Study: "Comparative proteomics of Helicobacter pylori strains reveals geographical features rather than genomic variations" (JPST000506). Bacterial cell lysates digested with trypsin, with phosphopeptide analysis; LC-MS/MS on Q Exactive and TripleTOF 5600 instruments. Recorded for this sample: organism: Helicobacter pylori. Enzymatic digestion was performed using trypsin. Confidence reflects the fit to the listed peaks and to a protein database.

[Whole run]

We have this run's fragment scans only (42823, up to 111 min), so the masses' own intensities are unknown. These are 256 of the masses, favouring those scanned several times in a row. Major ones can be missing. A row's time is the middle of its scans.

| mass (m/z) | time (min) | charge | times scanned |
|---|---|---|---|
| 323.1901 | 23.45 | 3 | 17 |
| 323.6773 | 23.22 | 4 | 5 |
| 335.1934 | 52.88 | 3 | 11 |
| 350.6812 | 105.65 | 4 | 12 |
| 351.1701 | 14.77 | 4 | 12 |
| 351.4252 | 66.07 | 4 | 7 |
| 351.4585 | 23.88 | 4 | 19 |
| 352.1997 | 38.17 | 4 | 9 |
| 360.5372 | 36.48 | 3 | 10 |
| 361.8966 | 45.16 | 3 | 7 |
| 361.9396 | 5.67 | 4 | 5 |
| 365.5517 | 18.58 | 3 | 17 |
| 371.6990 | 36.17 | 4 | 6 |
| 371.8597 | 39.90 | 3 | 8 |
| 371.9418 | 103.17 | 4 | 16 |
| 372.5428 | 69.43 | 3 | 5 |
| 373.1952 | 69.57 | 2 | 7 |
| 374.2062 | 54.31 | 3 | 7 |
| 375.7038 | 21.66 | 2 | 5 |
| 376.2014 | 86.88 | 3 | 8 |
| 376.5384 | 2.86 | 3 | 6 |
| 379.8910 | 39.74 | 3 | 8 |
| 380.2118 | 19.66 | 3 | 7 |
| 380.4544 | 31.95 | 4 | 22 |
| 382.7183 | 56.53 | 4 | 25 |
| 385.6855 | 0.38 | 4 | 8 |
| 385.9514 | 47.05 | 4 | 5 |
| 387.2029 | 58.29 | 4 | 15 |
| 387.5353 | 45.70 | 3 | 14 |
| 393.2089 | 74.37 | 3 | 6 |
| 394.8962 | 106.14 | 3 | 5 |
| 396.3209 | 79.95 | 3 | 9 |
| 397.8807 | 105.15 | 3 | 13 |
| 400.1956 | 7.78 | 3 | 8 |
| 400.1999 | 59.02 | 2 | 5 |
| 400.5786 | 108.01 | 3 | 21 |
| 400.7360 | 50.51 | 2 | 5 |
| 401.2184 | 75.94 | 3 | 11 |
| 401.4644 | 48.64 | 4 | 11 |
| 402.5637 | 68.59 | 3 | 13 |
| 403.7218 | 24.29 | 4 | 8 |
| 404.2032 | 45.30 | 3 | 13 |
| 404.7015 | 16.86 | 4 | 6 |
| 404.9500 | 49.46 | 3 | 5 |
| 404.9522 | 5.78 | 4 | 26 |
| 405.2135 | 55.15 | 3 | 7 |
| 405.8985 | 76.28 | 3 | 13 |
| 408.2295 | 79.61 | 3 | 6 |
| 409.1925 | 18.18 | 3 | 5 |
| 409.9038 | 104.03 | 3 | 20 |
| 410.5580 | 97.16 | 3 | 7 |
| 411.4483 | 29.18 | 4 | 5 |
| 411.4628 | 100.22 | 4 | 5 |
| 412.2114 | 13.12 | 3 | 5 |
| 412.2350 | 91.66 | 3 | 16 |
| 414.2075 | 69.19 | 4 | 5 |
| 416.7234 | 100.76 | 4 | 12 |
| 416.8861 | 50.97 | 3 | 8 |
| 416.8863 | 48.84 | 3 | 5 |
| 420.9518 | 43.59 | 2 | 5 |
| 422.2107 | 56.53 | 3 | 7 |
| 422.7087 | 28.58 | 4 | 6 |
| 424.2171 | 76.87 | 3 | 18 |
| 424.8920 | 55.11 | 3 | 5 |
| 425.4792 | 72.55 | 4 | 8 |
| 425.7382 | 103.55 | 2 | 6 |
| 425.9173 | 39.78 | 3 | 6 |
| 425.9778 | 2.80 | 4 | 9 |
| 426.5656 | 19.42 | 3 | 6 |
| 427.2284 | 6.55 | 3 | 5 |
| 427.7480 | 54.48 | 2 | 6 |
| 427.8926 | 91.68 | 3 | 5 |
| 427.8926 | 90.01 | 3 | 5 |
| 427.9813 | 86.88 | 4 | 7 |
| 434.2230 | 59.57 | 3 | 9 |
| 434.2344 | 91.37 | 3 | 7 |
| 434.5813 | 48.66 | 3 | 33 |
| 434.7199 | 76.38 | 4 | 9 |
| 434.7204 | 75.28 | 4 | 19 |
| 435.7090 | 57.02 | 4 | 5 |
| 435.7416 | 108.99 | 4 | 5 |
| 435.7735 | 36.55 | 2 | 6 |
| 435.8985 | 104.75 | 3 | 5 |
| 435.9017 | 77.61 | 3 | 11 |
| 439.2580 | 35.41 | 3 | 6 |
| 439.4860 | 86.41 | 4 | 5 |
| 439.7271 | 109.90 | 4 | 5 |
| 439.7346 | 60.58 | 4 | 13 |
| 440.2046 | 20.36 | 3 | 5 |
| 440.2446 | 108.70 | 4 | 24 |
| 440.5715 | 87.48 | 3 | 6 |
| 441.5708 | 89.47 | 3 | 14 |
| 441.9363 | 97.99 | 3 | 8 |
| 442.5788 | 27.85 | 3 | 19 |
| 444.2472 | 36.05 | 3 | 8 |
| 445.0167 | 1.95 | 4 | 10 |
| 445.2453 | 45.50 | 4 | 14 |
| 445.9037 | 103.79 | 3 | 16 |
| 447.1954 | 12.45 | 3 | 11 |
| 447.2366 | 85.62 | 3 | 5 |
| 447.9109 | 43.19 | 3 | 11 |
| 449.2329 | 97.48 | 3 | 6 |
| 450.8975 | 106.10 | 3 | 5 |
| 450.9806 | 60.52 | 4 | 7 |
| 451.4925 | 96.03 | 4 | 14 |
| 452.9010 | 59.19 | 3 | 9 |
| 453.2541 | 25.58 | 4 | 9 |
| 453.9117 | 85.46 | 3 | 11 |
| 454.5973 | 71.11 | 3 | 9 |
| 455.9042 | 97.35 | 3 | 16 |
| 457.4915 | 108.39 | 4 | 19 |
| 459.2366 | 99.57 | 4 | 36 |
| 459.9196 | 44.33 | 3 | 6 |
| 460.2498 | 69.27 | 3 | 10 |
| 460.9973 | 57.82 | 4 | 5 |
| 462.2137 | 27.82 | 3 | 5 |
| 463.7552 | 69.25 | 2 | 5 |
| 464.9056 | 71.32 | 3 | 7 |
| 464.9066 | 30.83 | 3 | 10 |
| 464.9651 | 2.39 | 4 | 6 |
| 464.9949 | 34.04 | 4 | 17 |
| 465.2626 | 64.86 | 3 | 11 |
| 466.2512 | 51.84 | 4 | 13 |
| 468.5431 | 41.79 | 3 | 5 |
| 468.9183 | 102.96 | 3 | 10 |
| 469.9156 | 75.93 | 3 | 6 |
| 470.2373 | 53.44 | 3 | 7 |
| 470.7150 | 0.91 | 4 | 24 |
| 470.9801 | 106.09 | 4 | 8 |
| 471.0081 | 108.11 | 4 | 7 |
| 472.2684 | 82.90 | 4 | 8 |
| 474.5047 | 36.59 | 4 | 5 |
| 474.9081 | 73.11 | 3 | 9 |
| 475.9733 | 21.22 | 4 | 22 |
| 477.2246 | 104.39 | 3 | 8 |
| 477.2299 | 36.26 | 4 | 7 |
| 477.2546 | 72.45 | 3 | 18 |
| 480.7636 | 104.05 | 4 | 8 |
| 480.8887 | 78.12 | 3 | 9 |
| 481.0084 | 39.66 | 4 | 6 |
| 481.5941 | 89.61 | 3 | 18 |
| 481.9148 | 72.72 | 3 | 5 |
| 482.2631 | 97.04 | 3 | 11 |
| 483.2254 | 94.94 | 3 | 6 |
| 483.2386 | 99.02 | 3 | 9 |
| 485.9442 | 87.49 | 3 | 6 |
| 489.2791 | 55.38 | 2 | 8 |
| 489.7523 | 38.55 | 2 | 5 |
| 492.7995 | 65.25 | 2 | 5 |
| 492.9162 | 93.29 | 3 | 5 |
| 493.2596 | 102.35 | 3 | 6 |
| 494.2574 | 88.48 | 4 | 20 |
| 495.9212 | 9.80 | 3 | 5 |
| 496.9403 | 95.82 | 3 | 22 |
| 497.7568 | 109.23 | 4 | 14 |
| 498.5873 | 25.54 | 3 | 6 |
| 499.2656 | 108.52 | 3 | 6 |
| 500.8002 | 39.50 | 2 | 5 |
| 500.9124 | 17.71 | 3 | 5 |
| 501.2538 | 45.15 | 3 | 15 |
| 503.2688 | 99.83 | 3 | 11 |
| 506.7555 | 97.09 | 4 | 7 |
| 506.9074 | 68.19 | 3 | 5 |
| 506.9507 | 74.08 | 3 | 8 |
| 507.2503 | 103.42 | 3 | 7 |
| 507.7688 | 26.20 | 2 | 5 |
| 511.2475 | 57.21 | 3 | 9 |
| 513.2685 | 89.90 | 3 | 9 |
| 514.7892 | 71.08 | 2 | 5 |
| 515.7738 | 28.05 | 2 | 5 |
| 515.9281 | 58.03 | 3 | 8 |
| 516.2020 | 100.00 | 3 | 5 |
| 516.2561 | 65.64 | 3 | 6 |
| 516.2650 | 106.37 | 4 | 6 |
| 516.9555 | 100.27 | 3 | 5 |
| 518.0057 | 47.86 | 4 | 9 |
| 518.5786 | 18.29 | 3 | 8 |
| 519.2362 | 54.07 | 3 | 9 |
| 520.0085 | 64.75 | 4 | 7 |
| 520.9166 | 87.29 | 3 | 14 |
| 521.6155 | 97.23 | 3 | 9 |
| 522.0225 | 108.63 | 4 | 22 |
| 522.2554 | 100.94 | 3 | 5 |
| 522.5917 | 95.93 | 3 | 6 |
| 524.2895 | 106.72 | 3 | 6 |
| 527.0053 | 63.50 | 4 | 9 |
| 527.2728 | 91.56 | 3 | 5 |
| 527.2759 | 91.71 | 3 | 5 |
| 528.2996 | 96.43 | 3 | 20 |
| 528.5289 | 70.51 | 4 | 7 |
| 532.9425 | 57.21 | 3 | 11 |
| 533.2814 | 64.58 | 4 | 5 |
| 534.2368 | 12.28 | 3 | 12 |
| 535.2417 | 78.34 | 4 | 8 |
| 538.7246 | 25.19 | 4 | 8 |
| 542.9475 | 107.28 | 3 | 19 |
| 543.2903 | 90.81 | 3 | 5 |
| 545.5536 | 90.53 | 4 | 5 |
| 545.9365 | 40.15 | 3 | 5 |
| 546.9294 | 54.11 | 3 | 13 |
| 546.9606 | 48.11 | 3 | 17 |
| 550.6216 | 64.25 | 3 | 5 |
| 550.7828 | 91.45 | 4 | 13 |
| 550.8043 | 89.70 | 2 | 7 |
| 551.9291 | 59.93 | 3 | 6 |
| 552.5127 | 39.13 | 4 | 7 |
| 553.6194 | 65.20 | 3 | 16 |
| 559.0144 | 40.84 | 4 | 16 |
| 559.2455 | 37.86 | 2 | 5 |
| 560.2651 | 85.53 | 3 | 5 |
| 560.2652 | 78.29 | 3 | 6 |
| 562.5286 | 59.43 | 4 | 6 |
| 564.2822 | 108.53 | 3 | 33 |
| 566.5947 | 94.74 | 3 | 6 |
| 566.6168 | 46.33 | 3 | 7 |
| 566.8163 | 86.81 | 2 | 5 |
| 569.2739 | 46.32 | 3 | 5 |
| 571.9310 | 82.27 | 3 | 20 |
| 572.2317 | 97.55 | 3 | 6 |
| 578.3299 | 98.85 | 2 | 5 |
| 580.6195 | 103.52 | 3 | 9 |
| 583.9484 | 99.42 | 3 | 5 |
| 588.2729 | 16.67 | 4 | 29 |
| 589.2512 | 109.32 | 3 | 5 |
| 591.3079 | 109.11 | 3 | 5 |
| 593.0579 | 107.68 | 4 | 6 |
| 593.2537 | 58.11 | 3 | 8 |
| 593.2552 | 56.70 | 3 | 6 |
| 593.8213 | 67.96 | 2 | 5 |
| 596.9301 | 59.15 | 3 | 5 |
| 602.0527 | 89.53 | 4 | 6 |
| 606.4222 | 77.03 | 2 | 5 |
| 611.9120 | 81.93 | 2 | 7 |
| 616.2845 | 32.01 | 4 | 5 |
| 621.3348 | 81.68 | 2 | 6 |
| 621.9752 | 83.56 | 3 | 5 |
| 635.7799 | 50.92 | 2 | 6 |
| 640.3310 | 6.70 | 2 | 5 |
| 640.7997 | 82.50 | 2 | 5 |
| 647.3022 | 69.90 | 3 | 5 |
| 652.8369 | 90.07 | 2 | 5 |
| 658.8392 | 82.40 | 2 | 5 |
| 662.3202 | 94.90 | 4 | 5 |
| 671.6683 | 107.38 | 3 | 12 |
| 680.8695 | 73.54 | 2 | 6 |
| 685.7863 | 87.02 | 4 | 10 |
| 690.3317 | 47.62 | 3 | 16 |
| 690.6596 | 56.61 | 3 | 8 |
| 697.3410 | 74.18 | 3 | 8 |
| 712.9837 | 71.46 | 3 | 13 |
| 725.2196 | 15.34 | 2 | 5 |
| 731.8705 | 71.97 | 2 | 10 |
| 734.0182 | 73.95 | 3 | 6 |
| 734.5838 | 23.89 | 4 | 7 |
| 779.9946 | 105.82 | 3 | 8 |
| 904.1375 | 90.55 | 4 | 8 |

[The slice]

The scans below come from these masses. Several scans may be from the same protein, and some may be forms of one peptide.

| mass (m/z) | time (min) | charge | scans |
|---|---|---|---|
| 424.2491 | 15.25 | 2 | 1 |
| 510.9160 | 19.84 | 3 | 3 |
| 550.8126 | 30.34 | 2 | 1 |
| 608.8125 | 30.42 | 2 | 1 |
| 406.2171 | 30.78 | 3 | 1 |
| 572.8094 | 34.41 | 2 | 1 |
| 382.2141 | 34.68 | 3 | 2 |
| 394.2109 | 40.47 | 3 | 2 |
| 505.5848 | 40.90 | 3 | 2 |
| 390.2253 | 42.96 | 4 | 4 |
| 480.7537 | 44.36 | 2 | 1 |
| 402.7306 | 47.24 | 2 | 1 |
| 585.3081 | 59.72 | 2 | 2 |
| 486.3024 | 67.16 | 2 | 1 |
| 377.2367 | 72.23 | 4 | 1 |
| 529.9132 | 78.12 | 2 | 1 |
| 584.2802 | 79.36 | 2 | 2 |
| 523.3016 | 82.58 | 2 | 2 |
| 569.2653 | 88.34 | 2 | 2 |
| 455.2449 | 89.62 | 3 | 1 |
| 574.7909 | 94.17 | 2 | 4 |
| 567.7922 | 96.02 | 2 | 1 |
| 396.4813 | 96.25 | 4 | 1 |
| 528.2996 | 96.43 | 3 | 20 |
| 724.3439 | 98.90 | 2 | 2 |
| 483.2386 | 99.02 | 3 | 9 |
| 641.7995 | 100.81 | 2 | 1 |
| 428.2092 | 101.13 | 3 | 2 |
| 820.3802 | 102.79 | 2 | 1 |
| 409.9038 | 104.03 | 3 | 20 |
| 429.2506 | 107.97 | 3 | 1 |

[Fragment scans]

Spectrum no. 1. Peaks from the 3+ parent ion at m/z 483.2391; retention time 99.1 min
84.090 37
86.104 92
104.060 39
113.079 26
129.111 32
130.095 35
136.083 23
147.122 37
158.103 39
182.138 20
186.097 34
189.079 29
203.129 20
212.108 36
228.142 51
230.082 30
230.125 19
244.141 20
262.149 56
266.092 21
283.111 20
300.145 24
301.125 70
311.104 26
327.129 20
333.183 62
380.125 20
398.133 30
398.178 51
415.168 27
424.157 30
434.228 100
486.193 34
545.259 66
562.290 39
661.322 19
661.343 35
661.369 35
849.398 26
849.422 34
Ion assignments:
y3: 333.183
y4: 434.228
y5: 562.290
y6: 661.343
y8: 849.422
b4: 415.168
b5: 486.193
y5-NH3: 545.259
b3-NH3: 283.111
b4-NH3: 398.133
Top hit: NANDAIGMVQTADK - good
From: Flagellin B (flaB, Q07911)

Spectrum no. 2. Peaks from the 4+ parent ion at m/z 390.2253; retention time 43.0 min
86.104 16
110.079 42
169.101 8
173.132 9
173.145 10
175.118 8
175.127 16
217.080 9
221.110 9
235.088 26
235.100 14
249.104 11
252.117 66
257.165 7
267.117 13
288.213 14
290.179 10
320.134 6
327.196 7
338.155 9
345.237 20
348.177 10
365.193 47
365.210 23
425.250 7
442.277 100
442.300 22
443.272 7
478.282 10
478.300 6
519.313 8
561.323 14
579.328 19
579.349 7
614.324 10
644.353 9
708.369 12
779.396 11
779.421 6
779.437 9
Ion assignments:
y1: 175.118
y4: 442.277
y6: 708.369
y7: 779.421
b3: 365.193
b4: 478.282
b5: 579.328
b7: 779.437
y2-NH3: 257.165
y4-NH3: 425.250
b5-H2O: 561.323
Top hit: NHIITTVAEHPAVR - firm
From: Cysteine desulfurase IscS (iscS, Q9ZML2)

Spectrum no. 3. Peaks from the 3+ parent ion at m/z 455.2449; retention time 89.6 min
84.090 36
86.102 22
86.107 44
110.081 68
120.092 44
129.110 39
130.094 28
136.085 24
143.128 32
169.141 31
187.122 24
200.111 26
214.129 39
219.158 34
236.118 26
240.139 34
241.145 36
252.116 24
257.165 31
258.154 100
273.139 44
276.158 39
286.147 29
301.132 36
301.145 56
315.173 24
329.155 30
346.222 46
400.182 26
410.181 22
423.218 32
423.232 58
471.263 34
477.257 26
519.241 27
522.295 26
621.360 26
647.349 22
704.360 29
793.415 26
Ion assignments:
y2: 276.158
y3: 423.218
y4: 522.295
y5: 621.360
b4^2: 236.118
Top hit: GLYHNSAVVFEK - good
From: Carbon-nitrogen hydrolase (HPKE_09240, A0A7G1HN49)

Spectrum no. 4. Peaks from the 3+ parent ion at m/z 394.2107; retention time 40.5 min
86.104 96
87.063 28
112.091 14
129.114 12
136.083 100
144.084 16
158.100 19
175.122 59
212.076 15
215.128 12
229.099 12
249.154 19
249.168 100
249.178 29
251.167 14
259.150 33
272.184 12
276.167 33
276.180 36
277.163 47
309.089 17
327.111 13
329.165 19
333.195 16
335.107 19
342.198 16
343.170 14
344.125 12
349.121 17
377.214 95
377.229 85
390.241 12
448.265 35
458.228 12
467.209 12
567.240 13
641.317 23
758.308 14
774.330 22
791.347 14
Ion assignments:
y1: 175.122
y2: 276.167
y3: 377.214
b3: 390.241
y7-NH3: 774.330
imm. R: 129.114
Top hit: IYLDNNATTR - good
From: Cysteine desulfurase IscS (iscS, Q9ZML2)

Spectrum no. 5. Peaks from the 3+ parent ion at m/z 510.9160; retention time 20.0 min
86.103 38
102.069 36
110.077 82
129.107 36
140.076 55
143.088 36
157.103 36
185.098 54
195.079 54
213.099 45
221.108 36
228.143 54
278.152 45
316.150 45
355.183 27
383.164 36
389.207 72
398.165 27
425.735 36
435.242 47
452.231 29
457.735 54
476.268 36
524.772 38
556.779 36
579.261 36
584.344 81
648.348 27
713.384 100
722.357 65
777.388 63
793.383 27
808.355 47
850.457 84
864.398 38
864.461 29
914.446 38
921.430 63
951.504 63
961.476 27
Ion assignments:
y3: 435.242
y5: 648.348
y6: 777.388
y6^2: 389.207
y7: 914.446
y7^2: 457.735
y9^2: 556.779
y7-CH4SO: 850.457
y8-CH4SO: 951.504
Top hit: ETSTPTHENVLM[Oxidation]R - good
From: Magnesium transport protein CorA (corA, A0A1A9H9K1)

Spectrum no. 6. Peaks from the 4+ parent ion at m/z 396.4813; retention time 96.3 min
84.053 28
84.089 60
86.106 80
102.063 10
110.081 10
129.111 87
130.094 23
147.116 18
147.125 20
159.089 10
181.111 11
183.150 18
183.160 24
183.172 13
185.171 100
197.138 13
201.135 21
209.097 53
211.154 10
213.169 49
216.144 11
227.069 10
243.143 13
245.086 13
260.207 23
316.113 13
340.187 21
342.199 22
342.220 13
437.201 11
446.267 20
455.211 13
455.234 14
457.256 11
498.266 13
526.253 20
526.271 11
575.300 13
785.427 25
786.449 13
Ion assignments:
y4: 446.267
y5: 575.300
y7: 785.427
b3: 342.199
Top hit: LVEPGSSKPIEDALK - tentative / LVEPGSSKPIEDAIK - tentative
Leucine and isoleucine cannot be told apart here.
From: DUF953 domain-containing protein (C2R72_00835, A0A2T6Q139)

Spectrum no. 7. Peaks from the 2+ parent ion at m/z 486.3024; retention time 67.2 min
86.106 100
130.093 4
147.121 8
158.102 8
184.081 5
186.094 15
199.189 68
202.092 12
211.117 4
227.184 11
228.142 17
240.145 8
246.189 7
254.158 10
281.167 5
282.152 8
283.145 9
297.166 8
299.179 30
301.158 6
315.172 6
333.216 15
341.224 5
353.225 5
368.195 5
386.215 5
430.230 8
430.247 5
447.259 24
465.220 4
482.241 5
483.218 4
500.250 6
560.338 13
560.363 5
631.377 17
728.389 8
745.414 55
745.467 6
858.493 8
Ion assignments:
y3: 333.216
y4: 447.259
y5: 560.338
y6: 631.377
y7: 745.414
y8: 858.493
b3: 341.224
y4-NH3: 430.230
y7-NH3: 728.389
Top hit: LINAINSVK - firm
From: a variant or close relative of Flagellin B (flaB, Q07911)

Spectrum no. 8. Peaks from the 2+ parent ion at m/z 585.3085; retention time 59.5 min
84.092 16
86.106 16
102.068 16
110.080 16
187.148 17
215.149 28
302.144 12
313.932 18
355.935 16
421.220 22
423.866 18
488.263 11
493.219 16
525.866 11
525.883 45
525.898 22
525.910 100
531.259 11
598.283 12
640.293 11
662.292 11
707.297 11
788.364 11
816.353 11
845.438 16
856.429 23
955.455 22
Ion assignments: no ion series assigned
Top hit: none found

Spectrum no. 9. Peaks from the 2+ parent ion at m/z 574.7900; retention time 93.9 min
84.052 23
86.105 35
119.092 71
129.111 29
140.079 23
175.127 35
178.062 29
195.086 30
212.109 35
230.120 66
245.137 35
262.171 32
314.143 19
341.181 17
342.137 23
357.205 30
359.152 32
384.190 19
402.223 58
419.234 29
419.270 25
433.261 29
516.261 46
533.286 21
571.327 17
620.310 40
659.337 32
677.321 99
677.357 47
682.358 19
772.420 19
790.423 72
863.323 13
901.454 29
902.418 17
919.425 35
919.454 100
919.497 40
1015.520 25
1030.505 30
Ion assignments:
y3: 419.234
y4: 533.286
y5: 620.310
y6: 677.321
y7: 790.423
y8: 919.454
b3: 359.152
y4-NH3: 516.261
y7-H2O: 772.420
y8-H2O: 901.454
y8-NH3: 902.418
y9-NH3: 1030.505
Top hit: TQELGSNPFR - firm
From: Putative Outer membrane protein (A0A6F8ERU4)

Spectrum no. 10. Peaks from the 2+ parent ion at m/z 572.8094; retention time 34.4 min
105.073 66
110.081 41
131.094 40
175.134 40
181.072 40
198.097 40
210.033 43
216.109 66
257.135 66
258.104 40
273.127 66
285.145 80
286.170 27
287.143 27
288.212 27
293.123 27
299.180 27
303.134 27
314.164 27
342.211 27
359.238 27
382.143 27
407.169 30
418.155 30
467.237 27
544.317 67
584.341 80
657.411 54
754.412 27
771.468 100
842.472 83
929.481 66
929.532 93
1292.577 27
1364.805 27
Ion assignments:
y3: 359.238
y5: 544.317
y6: 657.411
y8: 842.472
y9: 929.532
b3: 303.134
y3-NH3: 342.211
y7-NH3: 754.412
Top hit: SQSANLGQAIR - firm
From: Flagellin B (flaB, Q07911)

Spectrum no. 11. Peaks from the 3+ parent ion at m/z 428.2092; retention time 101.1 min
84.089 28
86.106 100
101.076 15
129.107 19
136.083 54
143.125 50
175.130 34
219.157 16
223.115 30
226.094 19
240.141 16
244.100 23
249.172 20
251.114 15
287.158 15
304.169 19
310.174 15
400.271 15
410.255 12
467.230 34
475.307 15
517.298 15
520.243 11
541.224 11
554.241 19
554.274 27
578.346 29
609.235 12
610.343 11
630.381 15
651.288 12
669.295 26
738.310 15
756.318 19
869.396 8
Ion assignments:
y3: 467.230
y5: 669.295
y6: 756.318
y7: 869.396
y6-H2O: 738.310
Top hit: GIQDLSDSYER - good
From: Putative Outer membrane protein (A0A6F8ERU4)

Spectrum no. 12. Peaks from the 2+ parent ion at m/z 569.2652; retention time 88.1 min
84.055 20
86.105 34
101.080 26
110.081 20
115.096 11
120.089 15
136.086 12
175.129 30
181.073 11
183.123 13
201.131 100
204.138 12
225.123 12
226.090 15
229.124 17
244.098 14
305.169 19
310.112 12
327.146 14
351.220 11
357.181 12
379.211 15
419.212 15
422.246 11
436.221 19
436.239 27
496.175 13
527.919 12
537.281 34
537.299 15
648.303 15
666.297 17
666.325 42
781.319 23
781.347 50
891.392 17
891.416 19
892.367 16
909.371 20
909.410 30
Ion assignments:
y3: 379.211
y5: 537.281
y6: 666.325
y7: 781.347
y8: 909.410
b3: 357.181
y4-NH3: 419.212
y8-H2O: 891.392
Top hit: DLQDETGGFR - firm
From: Cyclic dehypoxanthine futalosine synthase (mqnC, A0AB74KMV3)

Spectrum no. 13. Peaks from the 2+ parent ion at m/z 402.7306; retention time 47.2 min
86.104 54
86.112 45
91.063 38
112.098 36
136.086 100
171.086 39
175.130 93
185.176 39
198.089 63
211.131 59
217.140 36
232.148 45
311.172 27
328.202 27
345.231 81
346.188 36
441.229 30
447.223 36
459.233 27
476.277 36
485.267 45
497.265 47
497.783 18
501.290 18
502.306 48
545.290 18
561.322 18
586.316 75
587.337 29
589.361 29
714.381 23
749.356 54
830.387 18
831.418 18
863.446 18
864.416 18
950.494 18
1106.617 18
Ion assignments: no ion series assigned
Top hit: unidentified

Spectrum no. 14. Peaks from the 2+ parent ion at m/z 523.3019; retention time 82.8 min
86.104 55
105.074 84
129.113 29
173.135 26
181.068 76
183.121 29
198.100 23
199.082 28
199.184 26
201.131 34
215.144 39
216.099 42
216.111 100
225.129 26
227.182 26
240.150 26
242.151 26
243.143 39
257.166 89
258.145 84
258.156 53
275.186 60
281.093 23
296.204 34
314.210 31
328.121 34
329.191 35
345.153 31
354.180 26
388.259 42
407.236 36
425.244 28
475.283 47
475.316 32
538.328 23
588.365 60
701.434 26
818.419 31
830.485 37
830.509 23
Ion assignments:
y3: 388.259
y4: 475.283
y5: 588.365
y7: 830.509
b2: 216.099
y2-NH3: 258.145
y7-NH3^2: 407.236
b3-NH3: 328.121
int. ILS: 314.210
Top hit: SQEILSIQK - tentative / SQELLSIQK - tentative
Leucine and isoleucine cannot be told apart here.
From: Mechanosensitive ion channel family protein (AM496_00570, A0ABD4B8D3)

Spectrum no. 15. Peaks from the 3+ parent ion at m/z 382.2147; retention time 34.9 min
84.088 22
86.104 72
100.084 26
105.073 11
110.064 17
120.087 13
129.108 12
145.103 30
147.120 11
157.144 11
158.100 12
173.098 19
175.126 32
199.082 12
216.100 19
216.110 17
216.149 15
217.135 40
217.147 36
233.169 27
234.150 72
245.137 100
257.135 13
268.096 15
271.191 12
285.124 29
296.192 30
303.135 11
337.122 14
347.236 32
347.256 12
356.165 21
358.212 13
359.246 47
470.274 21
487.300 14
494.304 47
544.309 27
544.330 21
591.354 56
The same neutral mass as scan 10, at another charge. Recurring here: that scan's b3, y3 and y5.
Ion assignments:
y3: 359.246
y4: 487.300
y5: 544.330
b2: 216.100
b3: 303.135
y4-NH3: 470.274
b3-H2O: 285.124
b4-H2O: 356.165
Top hit: SQSANLGQAIR - firm
From: Flagellin B (flaB, Q07911)

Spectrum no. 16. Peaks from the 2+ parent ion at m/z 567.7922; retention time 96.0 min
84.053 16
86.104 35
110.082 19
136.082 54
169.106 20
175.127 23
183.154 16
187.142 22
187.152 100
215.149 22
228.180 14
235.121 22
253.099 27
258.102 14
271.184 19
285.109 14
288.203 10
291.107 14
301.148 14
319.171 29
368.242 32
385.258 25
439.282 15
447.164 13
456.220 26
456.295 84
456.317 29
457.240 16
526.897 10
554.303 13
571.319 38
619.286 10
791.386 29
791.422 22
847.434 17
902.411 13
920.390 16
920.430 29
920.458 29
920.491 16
Ion assignments:
y2: 288.203
y3: 385.258
y4: 456.295
y5: 571.319
y7: 791.422
y8: 920.458
y5-NH3: 554.303
a2: 187.142
Top hit: TLEGYDAPLR - firm
From: tRNA U34 carboxymethyltransferase (cmoB, O25173)

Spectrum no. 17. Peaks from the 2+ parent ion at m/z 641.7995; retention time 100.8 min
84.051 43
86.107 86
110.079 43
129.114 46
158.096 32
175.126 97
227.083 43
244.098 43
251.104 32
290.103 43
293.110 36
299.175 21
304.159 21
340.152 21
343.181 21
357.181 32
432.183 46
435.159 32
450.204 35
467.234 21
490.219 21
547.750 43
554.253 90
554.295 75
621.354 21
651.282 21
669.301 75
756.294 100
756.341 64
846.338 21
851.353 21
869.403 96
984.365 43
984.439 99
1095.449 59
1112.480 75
Ion assignments:
y2: 304.159
y4: 554.253
y7: 869.403
y8: 984.439
y9: 1112.480
b3: 299.175
y3-NH3: 450.204
y5-H2O: 651.282
y9-NH3: 1095.449
y9-H2O^2: 547.750
imm. R: 129.114
Top hit: GIQDLSDSYER - firm
From: Putative Outer membrane protein (A0A6F8ERU4)

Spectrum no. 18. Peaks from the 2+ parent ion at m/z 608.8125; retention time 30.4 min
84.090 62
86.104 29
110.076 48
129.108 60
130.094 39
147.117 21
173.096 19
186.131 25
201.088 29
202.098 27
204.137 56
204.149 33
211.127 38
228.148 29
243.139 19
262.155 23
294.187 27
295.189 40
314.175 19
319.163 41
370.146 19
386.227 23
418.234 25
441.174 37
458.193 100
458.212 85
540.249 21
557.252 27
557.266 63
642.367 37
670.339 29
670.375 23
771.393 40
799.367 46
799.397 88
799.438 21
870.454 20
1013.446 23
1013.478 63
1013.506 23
Ion assignments:
y2: 204.137
y3: 319.163
y4: 418.234
b2: 228.148
b4: 458.193
b5: 557.266
b6: 670.339
b7: 799.397
b9: 1013.478
b4-NH3: 441.174
b5-NH3: 540.249
Top hit: ARDDVIEVDGK - firm
From: Translation initiation factor IF-1 (infA, P65108)

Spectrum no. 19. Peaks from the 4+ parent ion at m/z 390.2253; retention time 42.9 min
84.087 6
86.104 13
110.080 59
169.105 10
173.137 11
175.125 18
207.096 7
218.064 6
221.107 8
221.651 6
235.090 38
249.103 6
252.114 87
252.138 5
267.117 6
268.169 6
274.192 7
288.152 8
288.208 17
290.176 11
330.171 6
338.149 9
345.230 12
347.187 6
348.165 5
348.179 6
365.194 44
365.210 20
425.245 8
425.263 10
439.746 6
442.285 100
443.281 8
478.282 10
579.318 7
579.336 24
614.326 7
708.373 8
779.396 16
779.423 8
Same precursor as scan 2 and at about the same time. Shared peaks include that scan's b3, b4, b5, y4, y6 and y7.
Ion assignments:
y2: 274.192
y3: 345.230
y4: 442.285
y5: 579.336
y5^2: 290.176
y6: 708.373
y7: 779.423
y8^2: 439.746
b2: 252.114
b3: 365.194
b4: 478.282
b5: 579.318
y4-NH3: 425.245
b3-H2O: 347.187
b3-NH3: 348.165
int. PAV: 268.169
int. AEH: 338.149
Top hit: NHIITTVAEHPAVR - firm
From: Cysteine desulfurase IscS (iscS, Q9ZML2)

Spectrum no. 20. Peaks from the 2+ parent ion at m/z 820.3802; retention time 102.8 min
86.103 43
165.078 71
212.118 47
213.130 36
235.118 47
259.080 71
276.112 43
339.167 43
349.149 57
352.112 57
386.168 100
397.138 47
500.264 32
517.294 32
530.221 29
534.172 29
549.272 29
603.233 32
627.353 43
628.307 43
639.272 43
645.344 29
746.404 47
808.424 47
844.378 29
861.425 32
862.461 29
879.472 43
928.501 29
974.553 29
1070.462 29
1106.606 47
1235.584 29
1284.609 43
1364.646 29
Ion assignments:
y4: 517.294
y5: 645.344
y6: 808.424
y7: 879.472
y9: 1106.606
y11: 1364.646
y4-NH3: 500.264
y5-H2O: 627.353
int. NAY: 349.149
int. QQE: 386.168
Top hit: M[Oxidation]QEELNAYQQEIK - firm
From: Uncharacterized protein (HK440_03245, A0AAE7AQI6)

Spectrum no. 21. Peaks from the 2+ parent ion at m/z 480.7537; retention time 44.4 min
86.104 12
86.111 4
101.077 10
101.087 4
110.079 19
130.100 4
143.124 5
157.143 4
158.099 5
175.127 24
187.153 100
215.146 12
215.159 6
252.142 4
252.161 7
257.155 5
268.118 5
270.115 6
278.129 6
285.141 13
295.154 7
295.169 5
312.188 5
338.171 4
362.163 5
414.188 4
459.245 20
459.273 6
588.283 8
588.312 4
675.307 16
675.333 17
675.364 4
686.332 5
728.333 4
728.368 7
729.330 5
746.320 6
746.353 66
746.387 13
Ion assignments:
y3: 459.245
y4: 588.283
y5: 675.333
y5^2: 338.171
y6: 746.353
y2-NH3: 295.154
y6-H2O: 728.333
y6-NH3: 729.330
Top hit: TLASEFHR - firm
From: Arginine--tRNA ligase (argS, P56128)

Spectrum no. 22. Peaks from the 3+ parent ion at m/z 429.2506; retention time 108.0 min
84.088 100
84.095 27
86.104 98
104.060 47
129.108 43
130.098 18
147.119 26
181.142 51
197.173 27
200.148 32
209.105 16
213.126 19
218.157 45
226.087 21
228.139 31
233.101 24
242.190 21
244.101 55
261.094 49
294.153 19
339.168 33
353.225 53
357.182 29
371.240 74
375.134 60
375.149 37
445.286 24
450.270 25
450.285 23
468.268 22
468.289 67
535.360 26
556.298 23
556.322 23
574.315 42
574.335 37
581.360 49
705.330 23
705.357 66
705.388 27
Ion assignments:
y4: 445.286
y5: 574.315
y6: 705.357
b2: 242.190
b4: 468.289
b5: 581.360
y5-H2O: 556.298
b3-H2O: 353.225
b4-H2O: 450.270
int. MEN: 375.134
Top hit: KIEPIMENLAK - good
From: DUF953 domain-containing protein (C2R72_00835, A0A2T6Q139)

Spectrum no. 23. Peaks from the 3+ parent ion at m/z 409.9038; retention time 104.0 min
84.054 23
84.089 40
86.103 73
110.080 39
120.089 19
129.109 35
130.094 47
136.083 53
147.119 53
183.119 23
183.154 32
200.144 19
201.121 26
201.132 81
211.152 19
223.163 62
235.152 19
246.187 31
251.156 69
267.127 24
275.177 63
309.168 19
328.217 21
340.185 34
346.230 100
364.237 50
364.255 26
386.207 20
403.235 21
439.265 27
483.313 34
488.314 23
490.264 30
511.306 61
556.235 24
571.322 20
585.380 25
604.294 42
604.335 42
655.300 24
Ion assignments:
y3: 275.177
y4: 403.235
y5: 490.264
b2: 251.156
b3: 364.237
b4: 511.306
y2-NH3: 201.121
y4-NH3: 386.207
b3-H2O: 346.230
a4: 483.313
Top hit: HILFLGGSQGAK - good
From: UDP-N-acetylglucosamine--N-acetylmuramyl-(pentapeptide) pyrophosphoryl-undecaprenol N-acetylglucosamine transferase (murG, A0A7Z6SSB6)

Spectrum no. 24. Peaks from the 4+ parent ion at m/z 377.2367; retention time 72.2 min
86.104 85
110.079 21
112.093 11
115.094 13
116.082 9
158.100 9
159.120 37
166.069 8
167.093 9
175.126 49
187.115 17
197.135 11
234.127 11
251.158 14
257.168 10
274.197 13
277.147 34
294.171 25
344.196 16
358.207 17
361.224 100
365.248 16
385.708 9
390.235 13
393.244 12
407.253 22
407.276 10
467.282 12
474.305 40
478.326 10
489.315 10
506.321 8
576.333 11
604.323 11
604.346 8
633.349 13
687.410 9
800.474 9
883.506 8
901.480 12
Ion assignments:
y3: 361.224
y4: 474.305
b3: 407.253
b4: 506.321
y3-NH3: 344.196
a4: 478.326
Top hit: IHRVPNTTLISVR - good
From: a variant or close relative of Cysteine desulfurase IscS (iscS, Q9ZML2)

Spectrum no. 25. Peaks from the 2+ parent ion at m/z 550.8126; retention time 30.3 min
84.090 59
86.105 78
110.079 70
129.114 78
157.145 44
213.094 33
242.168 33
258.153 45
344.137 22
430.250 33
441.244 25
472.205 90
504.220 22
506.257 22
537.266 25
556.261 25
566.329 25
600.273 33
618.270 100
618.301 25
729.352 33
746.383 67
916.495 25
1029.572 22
Ion assignments:
y5: 618.301
y6: 746.383
y8: 916.495
y9: 1029.572
b5^2: 242.168
y4-NH3: 504.220
y5-H2O: 600.273
y6-NH3: 729.352
Top hit: AIGIKPDMQK - fair
From: Putative zinc metalloprotease HP_0258 (HP_0258, P56136), if the peptide is right

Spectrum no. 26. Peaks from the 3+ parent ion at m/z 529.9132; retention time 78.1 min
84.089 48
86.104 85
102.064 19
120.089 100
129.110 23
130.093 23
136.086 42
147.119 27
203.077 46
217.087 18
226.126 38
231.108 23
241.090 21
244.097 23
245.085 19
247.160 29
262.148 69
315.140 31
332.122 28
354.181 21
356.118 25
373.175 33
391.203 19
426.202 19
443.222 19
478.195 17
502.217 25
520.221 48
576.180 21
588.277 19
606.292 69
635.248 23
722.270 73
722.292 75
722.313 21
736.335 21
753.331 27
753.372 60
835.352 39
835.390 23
Ion assignments:
y4: 520.221
y5: 635.248
y6: 722.292
y7: 835.352
b4: 443.222
b5: 606.292
y3-H2O: 373.175
y4-H2O: 502.217
b3-H2O: 354.181
b4-NH3: 426.202
b5-H2O: 588.277
b6-NH3: 736.335
Top hit: KNEAYFISDEEDK - firm
From: UPF0763 protein HP_0664 (HP_0664, P64663)

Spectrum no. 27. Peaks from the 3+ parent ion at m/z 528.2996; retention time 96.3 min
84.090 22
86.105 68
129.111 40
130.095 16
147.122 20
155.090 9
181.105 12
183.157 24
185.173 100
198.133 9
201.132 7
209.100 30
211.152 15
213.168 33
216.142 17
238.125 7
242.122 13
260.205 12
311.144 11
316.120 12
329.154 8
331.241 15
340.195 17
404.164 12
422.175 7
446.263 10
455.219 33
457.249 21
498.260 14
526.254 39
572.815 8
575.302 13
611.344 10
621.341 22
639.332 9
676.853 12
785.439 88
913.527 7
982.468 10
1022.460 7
Ion assignments:
y3: 331.241
y4: 446.263
y5: 575.302
y7: 785.439
y8: 913.527
y11^2: 572.815
y12^2: 621.341
y13-H2O^2: 676.853
int. PIEDA: 526.254
int. PIEDAL: 639.332
Top hit: LVEPGSSKPIEDALK - tentative / LVEPGSSKPIEDAIK - tentative
Leucine and isoleucine cannot be told apart here.
From: DUF953 domain-containing protein (C2R72_00835, A0A2T6Q139)

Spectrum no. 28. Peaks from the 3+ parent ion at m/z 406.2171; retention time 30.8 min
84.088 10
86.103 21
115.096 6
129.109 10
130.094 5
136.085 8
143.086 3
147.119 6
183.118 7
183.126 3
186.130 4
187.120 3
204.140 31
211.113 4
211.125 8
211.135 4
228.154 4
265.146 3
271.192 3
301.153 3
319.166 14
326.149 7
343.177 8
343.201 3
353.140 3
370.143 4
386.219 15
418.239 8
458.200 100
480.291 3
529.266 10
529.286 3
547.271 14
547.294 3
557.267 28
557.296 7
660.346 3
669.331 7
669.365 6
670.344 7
Same neutral mass as scan 18, at another charge and at about the same time. Shared peaks include that scan's b4, b5, b6 and y3.
Ion assignments:
y3: 319.166
y5: 547.271
y6: 660.346
b3: 343.177
b4: 458.200
b5: 557.267
b6: 670.344
y3-H2O: 301.153
y5-H2O: 529.266
b3-NH3: 326.149
Top hit: ARDDVIEVDGK - firm
From: Translation initiation factor IF-1 (infA, P65108)

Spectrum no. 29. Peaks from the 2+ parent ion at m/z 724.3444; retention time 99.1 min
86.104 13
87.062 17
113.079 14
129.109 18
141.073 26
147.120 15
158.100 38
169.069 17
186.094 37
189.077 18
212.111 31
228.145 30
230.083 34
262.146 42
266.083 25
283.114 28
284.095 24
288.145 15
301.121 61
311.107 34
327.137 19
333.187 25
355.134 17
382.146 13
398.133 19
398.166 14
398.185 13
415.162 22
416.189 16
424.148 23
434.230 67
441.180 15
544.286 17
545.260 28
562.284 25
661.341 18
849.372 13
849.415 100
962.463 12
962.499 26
The same neutral mass as scan 1, at another charge and at about the same time. The peaks in common include that scan's b4, y4, y5, y6 and y8.
Ion assignments:
y4: 434.230
y5: 562.284
y6: 661.341
y8: 849.415
y9: 962.499
b4: 415.162
y5-NH3: 545.260
b4-NH3: 398.133
Top hit: NANDAIGMVQTADK - good
From: Flagellin B (flaB, Q07911)

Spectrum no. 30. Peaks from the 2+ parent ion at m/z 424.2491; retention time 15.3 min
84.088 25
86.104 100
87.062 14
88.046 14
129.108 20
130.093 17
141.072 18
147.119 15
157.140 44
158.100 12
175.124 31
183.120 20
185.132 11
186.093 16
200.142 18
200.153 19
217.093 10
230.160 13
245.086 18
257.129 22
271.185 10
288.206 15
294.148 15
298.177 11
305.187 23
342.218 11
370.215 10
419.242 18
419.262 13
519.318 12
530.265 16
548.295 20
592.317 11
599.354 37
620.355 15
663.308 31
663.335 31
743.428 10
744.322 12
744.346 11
Ion assignments:
y3: 305.187
y5: 519.318
y6: 620.355
a2: 200.142
Top hit: NLTTISAK - good
From: UDP-N-acetylglucosamine--N-acetylmuramyl-(pentapeptide) pyrophosphoryl-undecaprenol N-acetylglucosamine transferase (murG, A0A7Z6SSB6)

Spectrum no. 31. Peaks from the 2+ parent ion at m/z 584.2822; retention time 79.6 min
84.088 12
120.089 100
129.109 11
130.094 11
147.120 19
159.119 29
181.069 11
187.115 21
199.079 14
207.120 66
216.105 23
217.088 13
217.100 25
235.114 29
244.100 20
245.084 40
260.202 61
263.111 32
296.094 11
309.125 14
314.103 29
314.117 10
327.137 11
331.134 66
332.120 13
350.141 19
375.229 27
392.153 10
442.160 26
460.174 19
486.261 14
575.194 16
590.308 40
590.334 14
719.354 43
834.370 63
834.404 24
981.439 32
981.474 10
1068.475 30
Ion assignments:
y3: 375.229
y5: 590.308
y6: 719.354
y7: 834.370
y8: 981.439
y9: 1068.475
y4-NH3: 486.261
Top hit: VSFDESQDLK - firm
From: DUF953 domain-containing protein (C2R72_00835, A0A2T6Q139)

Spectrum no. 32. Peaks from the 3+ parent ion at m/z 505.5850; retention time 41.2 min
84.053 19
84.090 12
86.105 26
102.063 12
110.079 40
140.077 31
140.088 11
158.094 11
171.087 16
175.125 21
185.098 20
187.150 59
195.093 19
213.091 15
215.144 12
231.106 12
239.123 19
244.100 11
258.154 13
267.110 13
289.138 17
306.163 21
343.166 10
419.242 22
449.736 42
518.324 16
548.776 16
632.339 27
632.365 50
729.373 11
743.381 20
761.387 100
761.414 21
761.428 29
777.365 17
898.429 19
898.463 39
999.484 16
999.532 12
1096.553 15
Compared with scan 5, this peptide measures about 15.99 Da lighter. Shifted by that mass, divided by the ion's charge: that scan's y3 to 419.242, y5 to 632.365, y6 to 761.387, y7 to 898.463, y7^2 to 449.736.
Ion assignments:
y2: 306.163
y3: 419.242
y5: 632.365
y6: 761.387
y7: 898.463
y7^2: 449.736
y8: 999.484
y9: 1096.553
y9^2: 548.776
y1-NH3: 158.094
y2-NH3: 289.138
y6-H2O: 743.381
b2-H2O: 213.091
int. HE: 267.110
Top hit: ETSTPTHENVLMR - firm
From: Magnesium transport protein CorA (corA, A0A1A9H9K1)

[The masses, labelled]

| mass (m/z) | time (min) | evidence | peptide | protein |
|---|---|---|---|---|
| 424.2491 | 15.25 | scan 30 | NLTTISAK | murG |
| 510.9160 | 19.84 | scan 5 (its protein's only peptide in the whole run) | ETSTPTHENVLM[Oxidation]R | corA (rests on one peptide) |
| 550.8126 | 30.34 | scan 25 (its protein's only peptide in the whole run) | AIGIKPDMQK (uncertain) | HP_0258, if the peptide is right (rests on one peptide) |
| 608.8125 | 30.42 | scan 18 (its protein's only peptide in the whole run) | ARDDVIEVDGK | infA (rests on one peptide) |
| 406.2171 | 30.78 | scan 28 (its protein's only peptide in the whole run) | ARDDVIEVDGK | infA (rests on one peptide) |
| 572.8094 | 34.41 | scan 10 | SQSANLGQAIR | flaB |
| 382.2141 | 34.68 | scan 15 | SQSANLGQAIR | flaB |
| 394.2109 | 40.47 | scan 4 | IYLDNNATTR | iscS |
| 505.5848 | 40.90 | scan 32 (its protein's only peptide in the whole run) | ETSTPTHENVLMR | corA (rests on one peptide) |
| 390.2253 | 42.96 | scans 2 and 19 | NHIITTVAEHPAVR | iscS |
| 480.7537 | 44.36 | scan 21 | TLASEFHR | argS |
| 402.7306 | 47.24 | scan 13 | unknown | - |
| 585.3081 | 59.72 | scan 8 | unknown | - |
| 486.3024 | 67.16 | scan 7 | LINAINSVK | a variant or close relative of flaB |
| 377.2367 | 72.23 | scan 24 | IHRVPNTTLISVR | a variant or close relative of iscS |
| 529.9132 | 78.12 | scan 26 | KNEAYFISDEEDK | HP_0664 |
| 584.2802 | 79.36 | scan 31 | VSFDESQDLK | DUF953 domain-containing protein (A0A2T6Q139) |
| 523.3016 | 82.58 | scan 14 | SQEILSIQK (I or L uncertain) | Mechanosensitive ion channel family protein (A0ABD4B8D3) |
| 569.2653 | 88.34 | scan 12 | DLQDETGGFR | mqnC |
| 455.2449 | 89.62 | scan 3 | GLYHNSAVVFEK | Carbon-nitrogen hydrolase (A0A7G1HN49) |
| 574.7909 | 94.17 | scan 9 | TQELGSNPFR | Putative Outer membrane protein (A0A6F8ERU4) |
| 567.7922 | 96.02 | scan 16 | TLEGYDAPLR | cmoB |
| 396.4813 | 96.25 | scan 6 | LVEPGSSKPIEDALK (I or L uncertain) | DUF953 domain-containing protein (A0A2T6Q139) |
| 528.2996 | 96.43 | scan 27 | LVEPGSSKPIEDALK (I or L uncertain) | DUF953 domain-containing protein (A0A2T6Q139) |
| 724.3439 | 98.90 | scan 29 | NANDAIGMVQTADK | flaB |
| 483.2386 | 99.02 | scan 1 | NANDAIGMVQTADK | flaB |
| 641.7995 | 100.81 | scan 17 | GIQDLSDSYER | Putative Outer membrane protein (A0A6F8ERU4) |
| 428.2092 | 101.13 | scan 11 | GIQDLSDSYER | Putative Outer membrane protein (A0A6F8ERU4) |
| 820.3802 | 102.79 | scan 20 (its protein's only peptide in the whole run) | M[Oxidation]QEELNAYQQEIK | Uncharacterized protein (A0AAE7AQI6) (rests on one peptide) |
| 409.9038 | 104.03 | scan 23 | HILFLGGSQGAK | murG |
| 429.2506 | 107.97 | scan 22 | KIEPIMENLAK | DUF953 domain-containing protein (A0A2T6Q139) |

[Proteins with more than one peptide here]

- Scans 1, 7, 10, 15 and 29: 3 peptides of Flagellin B (flaB, Q07911) or of its close relatives.
- Scans 2, 4, 19 and 24: 3 peptides of Cysteine desulfurase IscS (iscS, Q9ZML2) or of its close relatives.
- Scans 6, 22, 27 and 31: 3 peptides of DUF953 domain-containing protein (C2R72_00835, A0A2T6Q139). These scans cover residues 33-43, 54-63 and 87-101 of its 104 residues.
- Scans 9, 11 and 17: 2 peptides of Putative Outer membrane protein (A0A6F8ERU4). These scans cover residues 45-55 and 487-496 of its 684 residues.
- Scans 23 and 30: 2 peptides of UDP-N-acetylglucosamine--N-acetylmuramyl-(pentapeptide) pyrophosphoryl-undecaprenol N-acetylglucosamine transferase (murG, A0A7Z6SSB6). These scans cover residues 176-187 and 326-333 of its 353 residues.